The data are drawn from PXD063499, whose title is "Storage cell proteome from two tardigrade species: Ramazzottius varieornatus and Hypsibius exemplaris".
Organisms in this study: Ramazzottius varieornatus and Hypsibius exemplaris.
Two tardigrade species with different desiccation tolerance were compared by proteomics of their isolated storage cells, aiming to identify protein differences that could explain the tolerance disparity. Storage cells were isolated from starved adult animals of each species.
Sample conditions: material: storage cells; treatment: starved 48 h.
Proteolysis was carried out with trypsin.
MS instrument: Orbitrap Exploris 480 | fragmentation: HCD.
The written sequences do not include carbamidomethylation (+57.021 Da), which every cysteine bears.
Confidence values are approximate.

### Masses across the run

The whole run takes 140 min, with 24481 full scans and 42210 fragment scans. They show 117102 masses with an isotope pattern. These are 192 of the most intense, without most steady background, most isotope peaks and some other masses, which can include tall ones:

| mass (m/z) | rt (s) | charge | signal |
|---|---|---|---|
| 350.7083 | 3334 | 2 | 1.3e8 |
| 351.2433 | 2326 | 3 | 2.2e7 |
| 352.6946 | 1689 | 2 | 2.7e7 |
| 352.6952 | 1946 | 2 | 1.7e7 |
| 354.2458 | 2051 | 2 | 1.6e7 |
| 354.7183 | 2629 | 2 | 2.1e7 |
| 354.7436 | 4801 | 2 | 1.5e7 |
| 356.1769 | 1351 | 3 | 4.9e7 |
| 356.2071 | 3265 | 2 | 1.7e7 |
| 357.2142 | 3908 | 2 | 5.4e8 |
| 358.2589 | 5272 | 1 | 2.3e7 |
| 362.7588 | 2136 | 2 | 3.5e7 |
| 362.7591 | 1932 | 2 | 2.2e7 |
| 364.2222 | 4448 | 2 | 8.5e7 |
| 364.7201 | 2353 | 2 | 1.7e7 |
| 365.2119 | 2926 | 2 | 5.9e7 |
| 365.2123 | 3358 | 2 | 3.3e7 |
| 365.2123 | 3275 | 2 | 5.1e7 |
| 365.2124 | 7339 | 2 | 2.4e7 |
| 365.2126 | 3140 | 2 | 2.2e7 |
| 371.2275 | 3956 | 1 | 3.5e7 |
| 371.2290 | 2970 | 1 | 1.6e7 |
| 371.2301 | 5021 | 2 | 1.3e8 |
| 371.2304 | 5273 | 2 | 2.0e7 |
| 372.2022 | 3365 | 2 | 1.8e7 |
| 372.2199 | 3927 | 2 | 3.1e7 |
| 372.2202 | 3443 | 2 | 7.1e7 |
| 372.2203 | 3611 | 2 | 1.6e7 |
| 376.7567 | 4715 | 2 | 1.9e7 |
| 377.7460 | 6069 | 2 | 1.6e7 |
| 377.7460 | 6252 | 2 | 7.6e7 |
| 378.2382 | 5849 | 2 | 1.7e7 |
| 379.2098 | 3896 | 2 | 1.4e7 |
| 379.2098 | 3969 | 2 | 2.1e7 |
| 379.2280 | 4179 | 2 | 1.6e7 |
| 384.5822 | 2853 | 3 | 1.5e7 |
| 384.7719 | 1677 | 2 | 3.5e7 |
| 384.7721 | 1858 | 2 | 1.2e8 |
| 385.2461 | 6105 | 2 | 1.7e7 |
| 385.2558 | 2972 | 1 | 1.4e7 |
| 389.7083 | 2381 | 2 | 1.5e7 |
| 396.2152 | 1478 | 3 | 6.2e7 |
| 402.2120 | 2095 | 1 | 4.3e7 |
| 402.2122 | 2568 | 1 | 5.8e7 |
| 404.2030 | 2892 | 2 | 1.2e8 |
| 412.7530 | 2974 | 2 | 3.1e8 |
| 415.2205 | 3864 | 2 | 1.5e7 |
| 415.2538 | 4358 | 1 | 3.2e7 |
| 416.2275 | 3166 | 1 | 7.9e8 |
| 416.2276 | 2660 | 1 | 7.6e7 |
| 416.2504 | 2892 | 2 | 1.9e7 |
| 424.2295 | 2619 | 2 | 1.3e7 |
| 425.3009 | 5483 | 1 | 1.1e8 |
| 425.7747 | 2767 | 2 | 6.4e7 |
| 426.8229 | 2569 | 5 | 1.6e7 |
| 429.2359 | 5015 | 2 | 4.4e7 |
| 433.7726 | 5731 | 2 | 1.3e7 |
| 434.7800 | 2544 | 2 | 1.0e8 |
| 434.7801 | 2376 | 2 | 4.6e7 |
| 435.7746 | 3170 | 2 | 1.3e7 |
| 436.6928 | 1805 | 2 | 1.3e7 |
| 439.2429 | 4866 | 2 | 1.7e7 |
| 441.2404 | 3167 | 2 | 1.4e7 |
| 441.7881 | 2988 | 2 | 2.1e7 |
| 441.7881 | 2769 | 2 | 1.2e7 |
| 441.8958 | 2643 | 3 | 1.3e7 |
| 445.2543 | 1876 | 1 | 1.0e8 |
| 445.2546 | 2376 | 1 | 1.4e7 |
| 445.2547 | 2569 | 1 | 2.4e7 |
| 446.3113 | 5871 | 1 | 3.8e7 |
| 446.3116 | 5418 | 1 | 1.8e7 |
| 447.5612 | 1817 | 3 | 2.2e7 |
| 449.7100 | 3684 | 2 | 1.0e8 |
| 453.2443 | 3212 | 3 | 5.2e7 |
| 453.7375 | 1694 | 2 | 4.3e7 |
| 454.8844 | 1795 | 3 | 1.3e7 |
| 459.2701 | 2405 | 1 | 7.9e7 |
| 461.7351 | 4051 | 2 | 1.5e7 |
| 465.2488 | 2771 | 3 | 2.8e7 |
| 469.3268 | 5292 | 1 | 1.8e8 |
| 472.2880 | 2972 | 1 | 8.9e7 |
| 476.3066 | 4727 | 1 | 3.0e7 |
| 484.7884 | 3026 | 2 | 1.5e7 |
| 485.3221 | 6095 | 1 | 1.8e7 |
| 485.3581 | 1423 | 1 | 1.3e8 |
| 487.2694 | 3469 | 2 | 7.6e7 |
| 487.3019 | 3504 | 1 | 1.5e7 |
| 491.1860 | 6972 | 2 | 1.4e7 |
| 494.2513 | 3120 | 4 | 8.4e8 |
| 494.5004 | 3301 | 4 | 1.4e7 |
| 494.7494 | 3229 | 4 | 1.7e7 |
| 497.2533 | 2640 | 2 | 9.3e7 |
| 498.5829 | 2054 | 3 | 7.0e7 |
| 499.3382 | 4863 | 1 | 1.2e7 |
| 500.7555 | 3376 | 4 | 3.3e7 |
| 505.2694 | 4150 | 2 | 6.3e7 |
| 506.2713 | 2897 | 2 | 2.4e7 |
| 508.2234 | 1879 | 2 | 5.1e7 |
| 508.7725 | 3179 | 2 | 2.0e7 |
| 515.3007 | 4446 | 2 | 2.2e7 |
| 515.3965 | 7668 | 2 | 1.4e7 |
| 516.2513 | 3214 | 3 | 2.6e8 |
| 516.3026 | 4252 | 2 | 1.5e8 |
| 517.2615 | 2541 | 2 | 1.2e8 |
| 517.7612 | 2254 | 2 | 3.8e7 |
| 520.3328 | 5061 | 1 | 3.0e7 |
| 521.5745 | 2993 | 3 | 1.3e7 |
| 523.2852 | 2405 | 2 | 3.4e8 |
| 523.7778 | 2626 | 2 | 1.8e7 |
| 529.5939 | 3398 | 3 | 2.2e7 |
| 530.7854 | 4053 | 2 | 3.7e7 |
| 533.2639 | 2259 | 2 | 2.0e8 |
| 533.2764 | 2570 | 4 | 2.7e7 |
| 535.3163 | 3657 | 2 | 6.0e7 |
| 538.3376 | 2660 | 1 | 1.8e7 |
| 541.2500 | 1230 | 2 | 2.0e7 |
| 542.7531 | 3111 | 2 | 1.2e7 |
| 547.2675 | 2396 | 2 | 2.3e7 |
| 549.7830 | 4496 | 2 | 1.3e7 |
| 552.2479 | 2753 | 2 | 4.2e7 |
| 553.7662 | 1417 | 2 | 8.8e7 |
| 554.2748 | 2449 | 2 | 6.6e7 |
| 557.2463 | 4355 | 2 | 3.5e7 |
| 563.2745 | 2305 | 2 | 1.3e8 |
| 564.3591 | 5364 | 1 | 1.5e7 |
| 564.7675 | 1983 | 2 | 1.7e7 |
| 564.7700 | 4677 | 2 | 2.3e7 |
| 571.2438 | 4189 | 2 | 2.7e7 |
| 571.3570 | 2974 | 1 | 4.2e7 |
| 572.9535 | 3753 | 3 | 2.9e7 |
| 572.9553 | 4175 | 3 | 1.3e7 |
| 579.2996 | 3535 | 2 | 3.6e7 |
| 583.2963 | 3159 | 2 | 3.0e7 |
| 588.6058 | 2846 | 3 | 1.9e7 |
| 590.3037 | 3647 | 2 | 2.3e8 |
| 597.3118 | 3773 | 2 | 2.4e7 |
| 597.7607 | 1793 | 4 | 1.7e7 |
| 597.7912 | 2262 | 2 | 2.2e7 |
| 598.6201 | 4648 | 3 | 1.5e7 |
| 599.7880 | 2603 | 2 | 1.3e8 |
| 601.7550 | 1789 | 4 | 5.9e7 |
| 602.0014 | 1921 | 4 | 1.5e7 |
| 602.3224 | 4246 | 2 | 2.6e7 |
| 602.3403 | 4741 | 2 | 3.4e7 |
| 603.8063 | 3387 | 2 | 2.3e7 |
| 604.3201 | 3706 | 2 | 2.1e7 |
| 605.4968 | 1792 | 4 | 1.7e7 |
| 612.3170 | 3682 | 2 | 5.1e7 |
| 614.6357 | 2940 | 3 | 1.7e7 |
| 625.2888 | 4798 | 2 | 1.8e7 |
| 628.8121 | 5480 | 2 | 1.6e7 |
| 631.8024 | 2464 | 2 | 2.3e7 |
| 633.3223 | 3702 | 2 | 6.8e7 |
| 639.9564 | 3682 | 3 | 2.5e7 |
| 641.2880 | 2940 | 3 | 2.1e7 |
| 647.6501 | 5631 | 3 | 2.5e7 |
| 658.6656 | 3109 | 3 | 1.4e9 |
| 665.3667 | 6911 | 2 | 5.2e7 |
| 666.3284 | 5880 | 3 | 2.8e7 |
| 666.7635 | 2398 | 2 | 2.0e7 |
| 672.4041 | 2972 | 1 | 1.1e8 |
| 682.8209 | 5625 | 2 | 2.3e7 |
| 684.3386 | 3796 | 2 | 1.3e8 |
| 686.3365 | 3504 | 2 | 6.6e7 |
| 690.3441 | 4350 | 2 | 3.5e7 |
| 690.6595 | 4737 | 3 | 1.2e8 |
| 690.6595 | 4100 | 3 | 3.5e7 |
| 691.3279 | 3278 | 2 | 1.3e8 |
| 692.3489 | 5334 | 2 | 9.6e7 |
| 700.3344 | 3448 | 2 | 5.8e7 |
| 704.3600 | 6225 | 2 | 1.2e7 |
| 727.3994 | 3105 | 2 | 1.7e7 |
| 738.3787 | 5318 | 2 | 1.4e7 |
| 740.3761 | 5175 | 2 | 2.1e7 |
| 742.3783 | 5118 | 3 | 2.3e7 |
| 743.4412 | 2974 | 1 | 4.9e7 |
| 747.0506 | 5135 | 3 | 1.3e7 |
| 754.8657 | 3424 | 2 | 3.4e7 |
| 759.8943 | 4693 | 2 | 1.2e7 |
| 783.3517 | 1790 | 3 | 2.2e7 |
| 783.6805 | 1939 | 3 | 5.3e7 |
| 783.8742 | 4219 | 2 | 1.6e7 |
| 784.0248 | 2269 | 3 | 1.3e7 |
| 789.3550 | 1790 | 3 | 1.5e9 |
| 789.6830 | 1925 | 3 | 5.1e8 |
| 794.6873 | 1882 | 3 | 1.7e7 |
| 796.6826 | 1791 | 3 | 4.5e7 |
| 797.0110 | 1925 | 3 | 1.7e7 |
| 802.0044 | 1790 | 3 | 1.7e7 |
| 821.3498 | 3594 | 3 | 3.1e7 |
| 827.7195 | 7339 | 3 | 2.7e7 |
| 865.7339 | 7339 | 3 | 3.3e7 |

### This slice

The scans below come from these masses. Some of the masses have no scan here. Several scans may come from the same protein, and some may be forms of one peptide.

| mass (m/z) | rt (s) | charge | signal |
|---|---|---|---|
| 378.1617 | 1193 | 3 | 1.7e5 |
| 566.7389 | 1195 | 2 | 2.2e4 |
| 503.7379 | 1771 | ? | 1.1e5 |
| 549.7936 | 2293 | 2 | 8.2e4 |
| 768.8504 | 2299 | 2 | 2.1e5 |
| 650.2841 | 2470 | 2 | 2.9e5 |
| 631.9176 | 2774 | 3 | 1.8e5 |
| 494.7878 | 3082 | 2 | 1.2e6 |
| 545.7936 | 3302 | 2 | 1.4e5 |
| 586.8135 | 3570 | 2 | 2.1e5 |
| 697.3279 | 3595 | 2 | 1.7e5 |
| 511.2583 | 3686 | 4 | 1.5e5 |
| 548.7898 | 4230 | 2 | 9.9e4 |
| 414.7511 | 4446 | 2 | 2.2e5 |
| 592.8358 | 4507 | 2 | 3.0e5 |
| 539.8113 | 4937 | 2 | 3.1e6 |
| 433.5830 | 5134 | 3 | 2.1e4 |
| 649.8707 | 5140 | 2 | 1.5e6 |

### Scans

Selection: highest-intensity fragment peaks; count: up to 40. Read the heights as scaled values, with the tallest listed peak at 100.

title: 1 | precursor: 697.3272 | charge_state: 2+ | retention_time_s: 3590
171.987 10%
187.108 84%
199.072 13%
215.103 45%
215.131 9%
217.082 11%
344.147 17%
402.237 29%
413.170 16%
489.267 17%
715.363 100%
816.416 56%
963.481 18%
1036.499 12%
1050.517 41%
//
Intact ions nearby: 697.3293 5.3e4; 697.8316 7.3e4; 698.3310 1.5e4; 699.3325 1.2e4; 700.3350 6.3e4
Suggested sequence: DVESFTPESPSAK [very high, 99%]
Source protein: Acetyltransferase component of pyruvate dehydrogenase complex (BV898_04271, A0A1W0X2Z6)
Annotation: 187.108 = a2, 199.072 = int(ES-18), 215.103 = b2, 217.082 = int(ES), 344.147 = b3, 402.237 = y4, 413.170 = b4-18, 489.267 = y5, 715.363 = y7, 816.416 = y8, 963.481 = y9, 1050.517 = y10

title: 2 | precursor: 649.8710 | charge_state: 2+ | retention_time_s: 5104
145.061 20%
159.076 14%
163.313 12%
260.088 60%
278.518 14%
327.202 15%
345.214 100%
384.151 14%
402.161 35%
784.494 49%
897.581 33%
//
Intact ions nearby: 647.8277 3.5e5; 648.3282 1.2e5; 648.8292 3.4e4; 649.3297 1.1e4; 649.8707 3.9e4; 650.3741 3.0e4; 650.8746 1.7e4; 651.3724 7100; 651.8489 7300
Suggested sequence: SGDAAIVNLIPTK [high, 90%]
Source protein: Elongation factor 1-alpha (BV898_03848, A0A1W0X4M3)
Annotation: 145.061 = b2, 260.088 = b3, 327.202 = y3-18, 345.214 = y3, 384.151 = b5-18, 402.161 = b5, 784.494 = y7, 897.581 = y8

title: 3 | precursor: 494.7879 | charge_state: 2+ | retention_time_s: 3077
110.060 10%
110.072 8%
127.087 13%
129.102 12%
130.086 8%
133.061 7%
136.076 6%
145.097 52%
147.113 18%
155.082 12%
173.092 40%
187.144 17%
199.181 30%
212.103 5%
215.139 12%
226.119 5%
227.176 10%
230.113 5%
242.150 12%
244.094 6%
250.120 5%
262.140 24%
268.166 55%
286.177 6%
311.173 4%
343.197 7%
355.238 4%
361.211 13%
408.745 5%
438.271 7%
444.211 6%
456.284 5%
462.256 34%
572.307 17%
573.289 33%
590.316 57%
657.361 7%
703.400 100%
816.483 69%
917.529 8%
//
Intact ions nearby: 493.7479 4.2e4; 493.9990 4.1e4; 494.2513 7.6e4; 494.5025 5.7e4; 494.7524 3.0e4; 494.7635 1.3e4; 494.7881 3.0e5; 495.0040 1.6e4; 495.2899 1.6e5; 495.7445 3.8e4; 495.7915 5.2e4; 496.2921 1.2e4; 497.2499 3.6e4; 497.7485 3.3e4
Suggested sequence: ATLIQTVDK [very high, 99%]
Source protein: Uncharacterized protein (BV898_16927, A0A9X6RLN5)
Annotation: 129.102 = y1-18, 130.086 = y1-17, 145.097 = a2, 147.113 = y1, 155.082 = b2-18, 173.092 = b2, 187.144 = int(TL-28), 199.181 = int(LI-28), 212.103 = int(QT-18), 215.139 = int(TL), 227.176 = int(LI), 230.113 = int(QT), 242.150 = int(IQ), 262.140 = y2, 268.166 = b3-18, 286.177 = b3, 343.197 = y3-18, 355.238 = int(LIQ), 361.211 = y3, 408.745 = y7^2, 444.211 = int(QTVD), 456.284 = int(TLIQ), 462.256 = y4, 572.307 = y5-18, 573.289 = y5-17, 590.316 = y5, 703.400 = y6, 816.483 = y7, 917.529 = y8

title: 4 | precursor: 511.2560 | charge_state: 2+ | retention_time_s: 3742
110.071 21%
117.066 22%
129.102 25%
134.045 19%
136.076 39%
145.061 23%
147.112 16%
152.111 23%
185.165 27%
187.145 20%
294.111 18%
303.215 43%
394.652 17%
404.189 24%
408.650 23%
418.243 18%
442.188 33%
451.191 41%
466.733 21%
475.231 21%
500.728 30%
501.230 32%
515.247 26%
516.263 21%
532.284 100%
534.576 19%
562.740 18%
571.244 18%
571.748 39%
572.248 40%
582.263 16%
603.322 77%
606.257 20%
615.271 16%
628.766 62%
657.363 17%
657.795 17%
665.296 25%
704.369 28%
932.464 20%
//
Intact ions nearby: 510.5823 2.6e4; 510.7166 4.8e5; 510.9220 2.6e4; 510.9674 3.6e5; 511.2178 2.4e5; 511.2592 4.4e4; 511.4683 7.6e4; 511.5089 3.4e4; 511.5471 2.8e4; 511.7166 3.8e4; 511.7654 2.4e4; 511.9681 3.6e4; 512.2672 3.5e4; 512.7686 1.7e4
Suggested sequence: unidentified

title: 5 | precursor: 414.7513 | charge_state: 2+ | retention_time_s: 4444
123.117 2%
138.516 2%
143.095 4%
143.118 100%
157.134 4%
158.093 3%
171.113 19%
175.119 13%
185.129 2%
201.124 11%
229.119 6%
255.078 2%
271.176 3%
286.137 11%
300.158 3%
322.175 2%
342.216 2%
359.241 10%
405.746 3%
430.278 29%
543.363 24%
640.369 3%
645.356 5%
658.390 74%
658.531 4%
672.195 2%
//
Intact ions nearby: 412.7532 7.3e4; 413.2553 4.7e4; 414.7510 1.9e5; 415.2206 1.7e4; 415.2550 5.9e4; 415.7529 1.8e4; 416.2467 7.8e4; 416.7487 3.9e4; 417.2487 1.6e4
Suggested sequence: GIDLAALR [very high, 99%]
Source protein: Acetyltransferase component of pyruvate dehydrogenase complex (BV898_04271, A0A1W0X2Z6)
Annotation: 143.118 = a2, 157.134 = int(LA-28), 158.093 = y1-17, 171.113 = b2, 175.119 = y1, 185.129 = int(LA), 201.124 = int(ID-28), 229.119 = int(ID), 271.176 = y2-17, 286.137 = b3, 300.158 = int(DLA), 342.216 = y3-17, 359.241 = y3, 405.746 = precursor-18^2, 430.278 = y4, 543.363 = y5, 658.390 = y6

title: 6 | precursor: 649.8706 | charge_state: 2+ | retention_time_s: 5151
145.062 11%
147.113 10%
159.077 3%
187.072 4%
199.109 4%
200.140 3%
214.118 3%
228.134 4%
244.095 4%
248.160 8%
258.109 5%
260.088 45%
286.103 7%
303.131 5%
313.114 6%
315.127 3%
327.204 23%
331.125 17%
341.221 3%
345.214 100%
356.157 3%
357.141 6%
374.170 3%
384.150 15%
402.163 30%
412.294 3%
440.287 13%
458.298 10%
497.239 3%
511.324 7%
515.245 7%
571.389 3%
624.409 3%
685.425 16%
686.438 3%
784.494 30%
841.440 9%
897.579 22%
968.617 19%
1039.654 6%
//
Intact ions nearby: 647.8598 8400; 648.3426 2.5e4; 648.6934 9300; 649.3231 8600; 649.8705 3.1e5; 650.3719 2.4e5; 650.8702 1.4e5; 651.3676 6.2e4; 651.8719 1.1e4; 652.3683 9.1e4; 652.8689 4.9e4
Same precursor as scan 2. The peaks in common include scan 2's b2, b3, b5, y3, y7 and y8.
Suggested sequence: SGDAAIVNLIPTK [very high, 99%]
Source protein: Elongation factor 1-alpha (BV898_03848, A0A1W0X4M3)
Annotation: 145.062 = b2, 147.113 = y1, 159.077 = int(DA-28), 187.072 = int(DA), 199.109 = int(PT), 200.140 = int(NL-28), 214.118 = int(VN), 228.134 = int(NL), 244.095 = int(GDA), 248.160 = y2, 258.109 = int(DAA), 260.088 = b3, 303.131 = a4, 313.114 = b4-18, 327.204 = y3-18, 331.125 = b4, 341.221 = int(NLI), 345.214 = y3, 374.170 = a5, 384.150 = b5-18, 402.163 = b5, 440.287 = y4-18, 458.298 = y4, 497.239 = b6-18, 511.324 = y10-18^2, 515.245 = b6, 685.425 = y6, 784.494 = y7, 841.440 = b9, 897.579 = y8, 968.617 = y9, 1039.654 = y10

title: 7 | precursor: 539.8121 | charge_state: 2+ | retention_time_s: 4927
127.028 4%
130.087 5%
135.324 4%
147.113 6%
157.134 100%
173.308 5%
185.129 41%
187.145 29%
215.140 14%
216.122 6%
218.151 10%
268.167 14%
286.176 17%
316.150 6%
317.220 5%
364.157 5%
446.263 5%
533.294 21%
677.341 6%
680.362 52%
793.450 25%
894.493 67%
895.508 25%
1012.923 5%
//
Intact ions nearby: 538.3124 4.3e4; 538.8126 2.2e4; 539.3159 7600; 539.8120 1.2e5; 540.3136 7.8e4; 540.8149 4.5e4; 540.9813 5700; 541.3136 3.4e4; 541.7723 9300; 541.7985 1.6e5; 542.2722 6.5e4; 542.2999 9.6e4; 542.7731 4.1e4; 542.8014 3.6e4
Suggested sequence: AITLFSEVAK [very high, 99%]
Source protein: Uncharacterized protein (BV898_16927, A0A9X6RLN5)
Annotation: 130.087 = y1-17, 147.113 = y1, 157.134 = a2, 185.129 = b2, 187.145 = int(IT-28), 215.140 = int(IT), 218.151 = y2, 268.167 = b3-18, 286.176 = b3, 316.150 = int(SEV), 317.220 = y3, 446.263 = y4, 533.294 = y5, 680.362 = y6, 793.450 = y7, 894.493 = y8

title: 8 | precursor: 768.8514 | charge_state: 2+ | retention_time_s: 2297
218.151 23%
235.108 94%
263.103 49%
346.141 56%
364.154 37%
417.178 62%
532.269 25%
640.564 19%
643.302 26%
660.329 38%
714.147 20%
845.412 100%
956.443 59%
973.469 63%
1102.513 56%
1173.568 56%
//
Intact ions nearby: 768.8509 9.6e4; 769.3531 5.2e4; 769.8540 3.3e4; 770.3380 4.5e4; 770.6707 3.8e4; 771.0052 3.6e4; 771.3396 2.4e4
Suggested sequence: DFTAEQGQQQDAAK [very high, 99%]
Source protein: Acetyltransferase component of pyruvate dehydrogenase complex (BV898_04271, A0A1W0X2Z6)
Annotation: 218.151 = y2, 235.108 = a2, 263.103 = b2, 346.141 = b3-18, 364.154 = b3, 417.178 = b4-18, 532.269 = y5, 643.302 = y6-17, 660.329 = y6, 845.412 = y8, 956.443 = y9-17, 973.469 = y9, 1102.513 = y10, 1173.568 = y11

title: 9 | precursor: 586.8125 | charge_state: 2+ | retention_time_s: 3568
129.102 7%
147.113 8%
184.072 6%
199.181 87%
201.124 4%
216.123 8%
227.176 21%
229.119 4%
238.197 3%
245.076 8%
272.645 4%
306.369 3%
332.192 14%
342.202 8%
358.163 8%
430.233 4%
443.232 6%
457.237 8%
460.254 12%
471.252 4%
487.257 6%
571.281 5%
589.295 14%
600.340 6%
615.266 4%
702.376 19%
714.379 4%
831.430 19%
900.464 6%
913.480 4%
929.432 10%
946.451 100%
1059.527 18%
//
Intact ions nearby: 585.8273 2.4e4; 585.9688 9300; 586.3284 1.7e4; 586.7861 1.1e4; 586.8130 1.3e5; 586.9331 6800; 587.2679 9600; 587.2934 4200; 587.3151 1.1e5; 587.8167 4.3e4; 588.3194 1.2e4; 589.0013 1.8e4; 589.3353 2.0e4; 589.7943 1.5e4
Suggested sequence: LLDELEQGQK [very high, 99%]
Source protein: Ubiquitin-conjugating enzyme E2 variant 2 (BV898_16558, A0A9X6NDF3)
Annotation: 129.102 = y1-18, 147.113 = y1, 199.181 = a2, 201.124 = int(LD-28), 227.176 = b2, 229.119 = int(LD), 245.076 = int(DE), 332.192 = y3, 342.202 = b3, 358.163 = int(LDE), 443.232 = y4-17, 460.254 = y4, 471.252 = b4, 571.281 = y5-18, 589.295 = y5, 702.376 = y6, 831.430 = y7, 929.432 = y8-17, 946.451 = y8, 1059.527 = y9
Probably mixed in: GSGAWNIGPDAK, charge 2, m/z 586.79; its peaks: 430.233 = y4, 600.340 = y6, 714.379 = y7, 900.464 = y8

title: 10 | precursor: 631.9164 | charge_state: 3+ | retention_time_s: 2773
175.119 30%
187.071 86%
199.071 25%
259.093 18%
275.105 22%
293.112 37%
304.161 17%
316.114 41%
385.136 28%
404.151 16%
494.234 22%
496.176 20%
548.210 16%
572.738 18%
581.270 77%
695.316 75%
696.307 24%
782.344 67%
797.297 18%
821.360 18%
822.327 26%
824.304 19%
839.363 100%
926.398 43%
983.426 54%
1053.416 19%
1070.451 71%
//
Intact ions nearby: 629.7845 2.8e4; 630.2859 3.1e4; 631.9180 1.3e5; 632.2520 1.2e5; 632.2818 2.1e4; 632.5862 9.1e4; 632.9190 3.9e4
Suggested sequence: ESGEEYESGSGSNSW(+3.99)ER [high, 90%]
Annotation: 175.119 = y1, 187.071 = int(GE), 199.071 = b2-18, 259.093 = int(EE), 275.105 = int(EY-18), 293.112 = int(EY), 304.161 = y2, 316.114 = int(GEE), 385.136 = b4-18, 494.234 = y3, 581.270 = y4, 695.316 = y5, 782.344 = y6, 821.360 = y7-18, 822.327 = y7-17, 824.304 = b7, 839.363 = y7, 926.398 = y8, 983.426 = y9, 1053.416 = y10-17, 1070.451 = y10

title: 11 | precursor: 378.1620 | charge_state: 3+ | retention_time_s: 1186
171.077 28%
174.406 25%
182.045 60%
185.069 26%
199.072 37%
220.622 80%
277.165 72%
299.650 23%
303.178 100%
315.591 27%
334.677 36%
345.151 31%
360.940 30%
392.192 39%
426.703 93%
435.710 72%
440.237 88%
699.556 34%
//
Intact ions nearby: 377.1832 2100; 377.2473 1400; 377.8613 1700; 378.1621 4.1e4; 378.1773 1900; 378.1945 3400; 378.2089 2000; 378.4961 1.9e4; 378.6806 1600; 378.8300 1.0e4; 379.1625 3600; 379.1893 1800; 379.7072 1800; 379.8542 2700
Suggested sequence: DM(+15.99)SDDLHQR [very high, 99%]
Source protein: PPPDE domain-containing protein (BV898_00184, A0A1W0XEZ9)
Annotation: 199.072 = b2-64, 220.622 = y3^2, 277.165 = y4^2, 303.178 = y2, 334.677 = y5^2, 392.192 = y6^2, 426.703 = y7-18^2, 435.710 = y7^2, 440.237 = y3

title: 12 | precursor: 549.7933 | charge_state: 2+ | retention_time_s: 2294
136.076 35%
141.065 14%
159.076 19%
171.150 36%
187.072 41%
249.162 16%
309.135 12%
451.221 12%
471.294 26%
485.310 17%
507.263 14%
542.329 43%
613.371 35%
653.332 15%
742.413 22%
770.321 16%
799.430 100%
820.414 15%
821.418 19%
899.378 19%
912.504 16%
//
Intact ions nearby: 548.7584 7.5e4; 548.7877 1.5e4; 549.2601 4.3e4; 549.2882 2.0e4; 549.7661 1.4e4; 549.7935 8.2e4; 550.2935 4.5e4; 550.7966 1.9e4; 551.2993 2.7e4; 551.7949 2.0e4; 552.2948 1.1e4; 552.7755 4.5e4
Suggested sequence: GEIGEAAGPVAK [very high, 99%]
Source protein: MARVEL domain-containing protein (BV898_15320, A0A9X6NK10)
Annotation: 159.076 = a2, 187.072 = b2, 471.294 = y5, 542.329 = y6, 613.371 = y7, 742.413 = y8, 799.430 = y9, 912.504 = y10

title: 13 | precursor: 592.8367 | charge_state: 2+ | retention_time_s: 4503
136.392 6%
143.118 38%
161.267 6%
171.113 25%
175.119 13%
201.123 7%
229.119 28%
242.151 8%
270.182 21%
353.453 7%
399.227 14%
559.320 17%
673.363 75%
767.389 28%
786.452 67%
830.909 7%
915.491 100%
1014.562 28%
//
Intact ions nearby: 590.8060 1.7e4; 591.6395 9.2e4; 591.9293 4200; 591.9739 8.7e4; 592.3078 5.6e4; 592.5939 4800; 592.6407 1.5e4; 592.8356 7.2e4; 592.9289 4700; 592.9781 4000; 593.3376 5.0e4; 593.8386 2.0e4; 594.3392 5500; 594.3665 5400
Suggested sequence: GLVEINADVVR [very high, 99%]
Source protein: Acetyltransferase component of pyruvate dehydrogenase complex (BV898_04271, A0A1W0X2Z6)
Annotation: 143.118 = a2, 171.113 = b2, 175.119 = y1, 201.123 = int(VE-28), 229.119 = int(VE), 270.182 = b3, 399.227 = b4, 559.320 = y5, 673.363 = y6, 786.452 = y7, 915.491 = y8, 1014.562 = y9

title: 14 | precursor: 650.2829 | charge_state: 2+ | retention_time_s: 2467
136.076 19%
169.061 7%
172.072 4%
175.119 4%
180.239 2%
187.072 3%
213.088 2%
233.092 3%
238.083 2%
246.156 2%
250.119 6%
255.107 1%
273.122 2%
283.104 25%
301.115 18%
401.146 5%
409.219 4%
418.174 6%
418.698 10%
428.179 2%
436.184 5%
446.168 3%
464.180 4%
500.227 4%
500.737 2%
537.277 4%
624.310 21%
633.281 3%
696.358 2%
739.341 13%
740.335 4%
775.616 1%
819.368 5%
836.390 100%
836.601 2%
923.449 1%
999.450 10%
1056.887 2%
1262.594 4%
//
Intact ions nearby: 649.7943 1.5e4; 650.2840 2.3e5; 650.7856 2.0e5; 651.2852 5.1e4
Suggested sequence: EGNYPDSQYAR [very high, 99%]
Source protein: PPPDE domain-containing protein (BV898_00184, A0A1W0XEZ9)
Annotation: 136.076 = Y immonium, 169.061 = b2-18, 172.072 = int(GN), 175.119 = y1, 187.072 = b2, 213.088 = int(PD), 246.156 = y2, 273.122 = a3, 283.104 = b3-18, 301.115 = b3, 409.219 = y3, 418.698 = y7^2, 428.179 = int(PDSQ), 436.184 = a4, 446.168 = b4-18, 464.180 = b4, 500.227 = y8^2, 537.277 = y4, 624.310 = y5, 739.341 = y6, 819.368 = y7-17, 836.390 = y7, 999.450 = y8

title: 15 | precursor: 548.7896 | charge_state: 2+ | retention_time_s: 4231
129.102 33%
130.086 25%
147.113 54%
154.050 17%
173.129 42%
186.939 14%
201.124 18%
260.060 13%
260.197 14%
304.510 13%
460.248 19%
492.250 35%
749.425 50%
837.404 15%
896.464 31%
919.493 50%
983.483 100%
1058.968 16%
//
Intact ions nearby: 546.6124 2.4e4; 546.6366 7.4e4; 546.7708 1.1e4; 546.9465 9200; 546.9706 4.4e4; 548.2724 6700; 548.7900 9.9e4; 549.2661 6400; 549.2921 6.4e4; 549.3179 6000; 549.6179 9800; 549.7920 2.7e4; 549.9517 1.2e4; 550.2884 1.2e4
Suggested sequence: ISM(+15.99)NDFIIK [very high, 99%]
Source protein: Acetyltransferase component of pyruvate dehydrogenase complex (BV898_04271, A0A1W0X2Z6)
Annotation: 129.102 = y1-18, 130.086 = y1-17, 147.113 = y1, 173.129 = a2, 201.124 = b2, 260.197 = y2, 460.248 = y8-64^2, 492.250 = y8^2, 749.425 = y6, 896.464 = y7, 919.493 = y8-64, 983.483 = y8

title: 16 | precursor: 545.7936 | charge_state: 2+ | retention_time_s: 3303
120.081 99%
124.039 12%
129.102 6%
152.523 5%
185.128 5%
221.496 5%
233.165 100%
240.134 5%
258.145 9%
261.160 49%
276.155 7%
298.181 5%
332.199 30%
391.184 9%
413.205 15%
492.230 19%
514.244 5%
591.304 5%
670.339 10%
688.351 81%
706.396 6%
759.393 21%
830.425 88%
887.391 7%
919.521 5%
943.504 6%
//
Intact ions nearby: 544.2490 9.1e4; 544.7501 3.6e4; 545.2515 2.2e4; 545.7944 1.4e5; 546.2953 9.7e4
Suggested sequence: FLAAPVTDEK [very high, 99%]
Source protein: Very-long-chain 3-oxoacyl-CoA reductase-A (BV898_06426, A0A1W0WWS5)
Annotation: 120.081 = F immonium, 129.102 = y1-18, 185.128 = int(LA), 233.165 = a2, 240.134 = int(AAP), 258.145 = y2-18, 261.160 = b2, 276.155 = y2, 332.199 = b3, 391.184 = y3, 413.205 = int(PVTD), 492.230 = y4, 591.304 = y5, 670.339 = y6-18, 688.351 = y6, 759.393 = y7, 830.425 = y8, 943.504 = y9

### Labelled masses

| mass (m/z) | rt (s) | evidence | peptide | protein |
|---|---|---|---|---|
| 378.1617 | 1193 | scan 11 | DM(+15.99)SDDLHQR | PPPDE domain-containing protein (A0A1W0XEZ9) |
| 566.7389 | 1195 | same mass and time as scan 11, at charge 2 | DM(+15.99)SDDLHQR | PPPDE domain-containing protein (A0A1W0XEZ9) |
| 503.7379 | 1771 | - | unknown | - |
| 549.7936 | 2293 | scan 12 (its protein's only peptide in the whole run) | GEIGEAAGPVAK | MARVEL domain-containing protein (A0A9X6NK10) (rests on one peptide) |
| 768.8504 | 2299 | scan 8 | DFTAEQGQQQDAAK | Acetyltransferase component of pyruvate dehydrogenase complex (A0A1W0X2Z6) |
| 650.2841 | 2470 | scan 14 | EGNYPDSQYAR | PPPDE domain-containing protein (A0A1W0XEZ9) |
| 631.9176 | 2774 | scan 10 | ESGEEYESGSGSNSW(+3.99)ER | - |
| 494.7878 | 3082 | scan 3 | ATLIQTVDK | Uncharacterized protein (A0A9X6RLN5) |
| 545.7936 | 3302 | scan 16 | FLAAPVTDEK | Very-long-chain 3-oxoacyl-CoA reductase-A (A0A1W0WWS5) |
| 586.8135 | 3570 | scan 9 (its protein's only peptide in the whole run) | LLDELEQGQK | Ubiquitin-conjugating enzyme E2 variant 2 (A0A9X6NDF3) (rests on one peptide) |
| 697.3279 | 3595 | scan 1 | DVESFTPESPSAK | Acetyltransferase component of pyruvate dehydrogenase complex (A0A1W0X2Z6) |
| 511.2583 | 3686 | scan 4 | unknown | - |
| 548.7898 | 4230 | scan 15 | ISM(+15.99)NDFIIK | Acetyltransferase component of pyruvate dehydrogenase complex (A0A1W0X2Z6) |
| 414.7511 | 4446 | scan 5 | GIDLAALR | Acetyltransferase component of pyruvate dehydrogenase complex (A0A1W0X2Z6) |
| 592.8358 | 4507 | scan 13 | GLVEINADVVR | Acetyltransferase component of pyruvate dehydrogenase complex (A0A1W0X2Z6) |
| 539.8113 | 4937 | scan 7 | AITLFSEVAK | Uncharacterized protein (A0A9X6RLN5) |
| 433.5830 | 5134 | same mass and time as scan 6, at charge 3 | SGDAAIVNLIPTK | Elongation factor 1-alpha (A0A1W0X4M3) |
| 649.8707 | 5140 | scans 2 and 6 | SGDAAIVNLIPTK | Elongation factor 1-alpha (A0A1W0X4M3) |

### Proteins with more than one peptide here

- Scans 1, 5, 8, 13 and 15: 5 peptides of Acetyltransferase component of pyruvate dehydrogenase complex (BV898_04271, A0A1W0X2Z6). These scans cover residues 179-192, 390-397, 409-421, 496-504 and 555-565 of its 670 residues.
- Scans 3 and 7: 2 peptides of Uncharacterized protein (BV898_16927, A0A9X6RLN5). These scans cover residues 206-214 and 250-259 of its 259 residues.
- Scans 11 and 14: 2 peptides of PPPDE domain-containing protein (BV898_00184, A0A1W0XEZ9). These scans cover residues 75-85 and 296-304 of its 351 residues.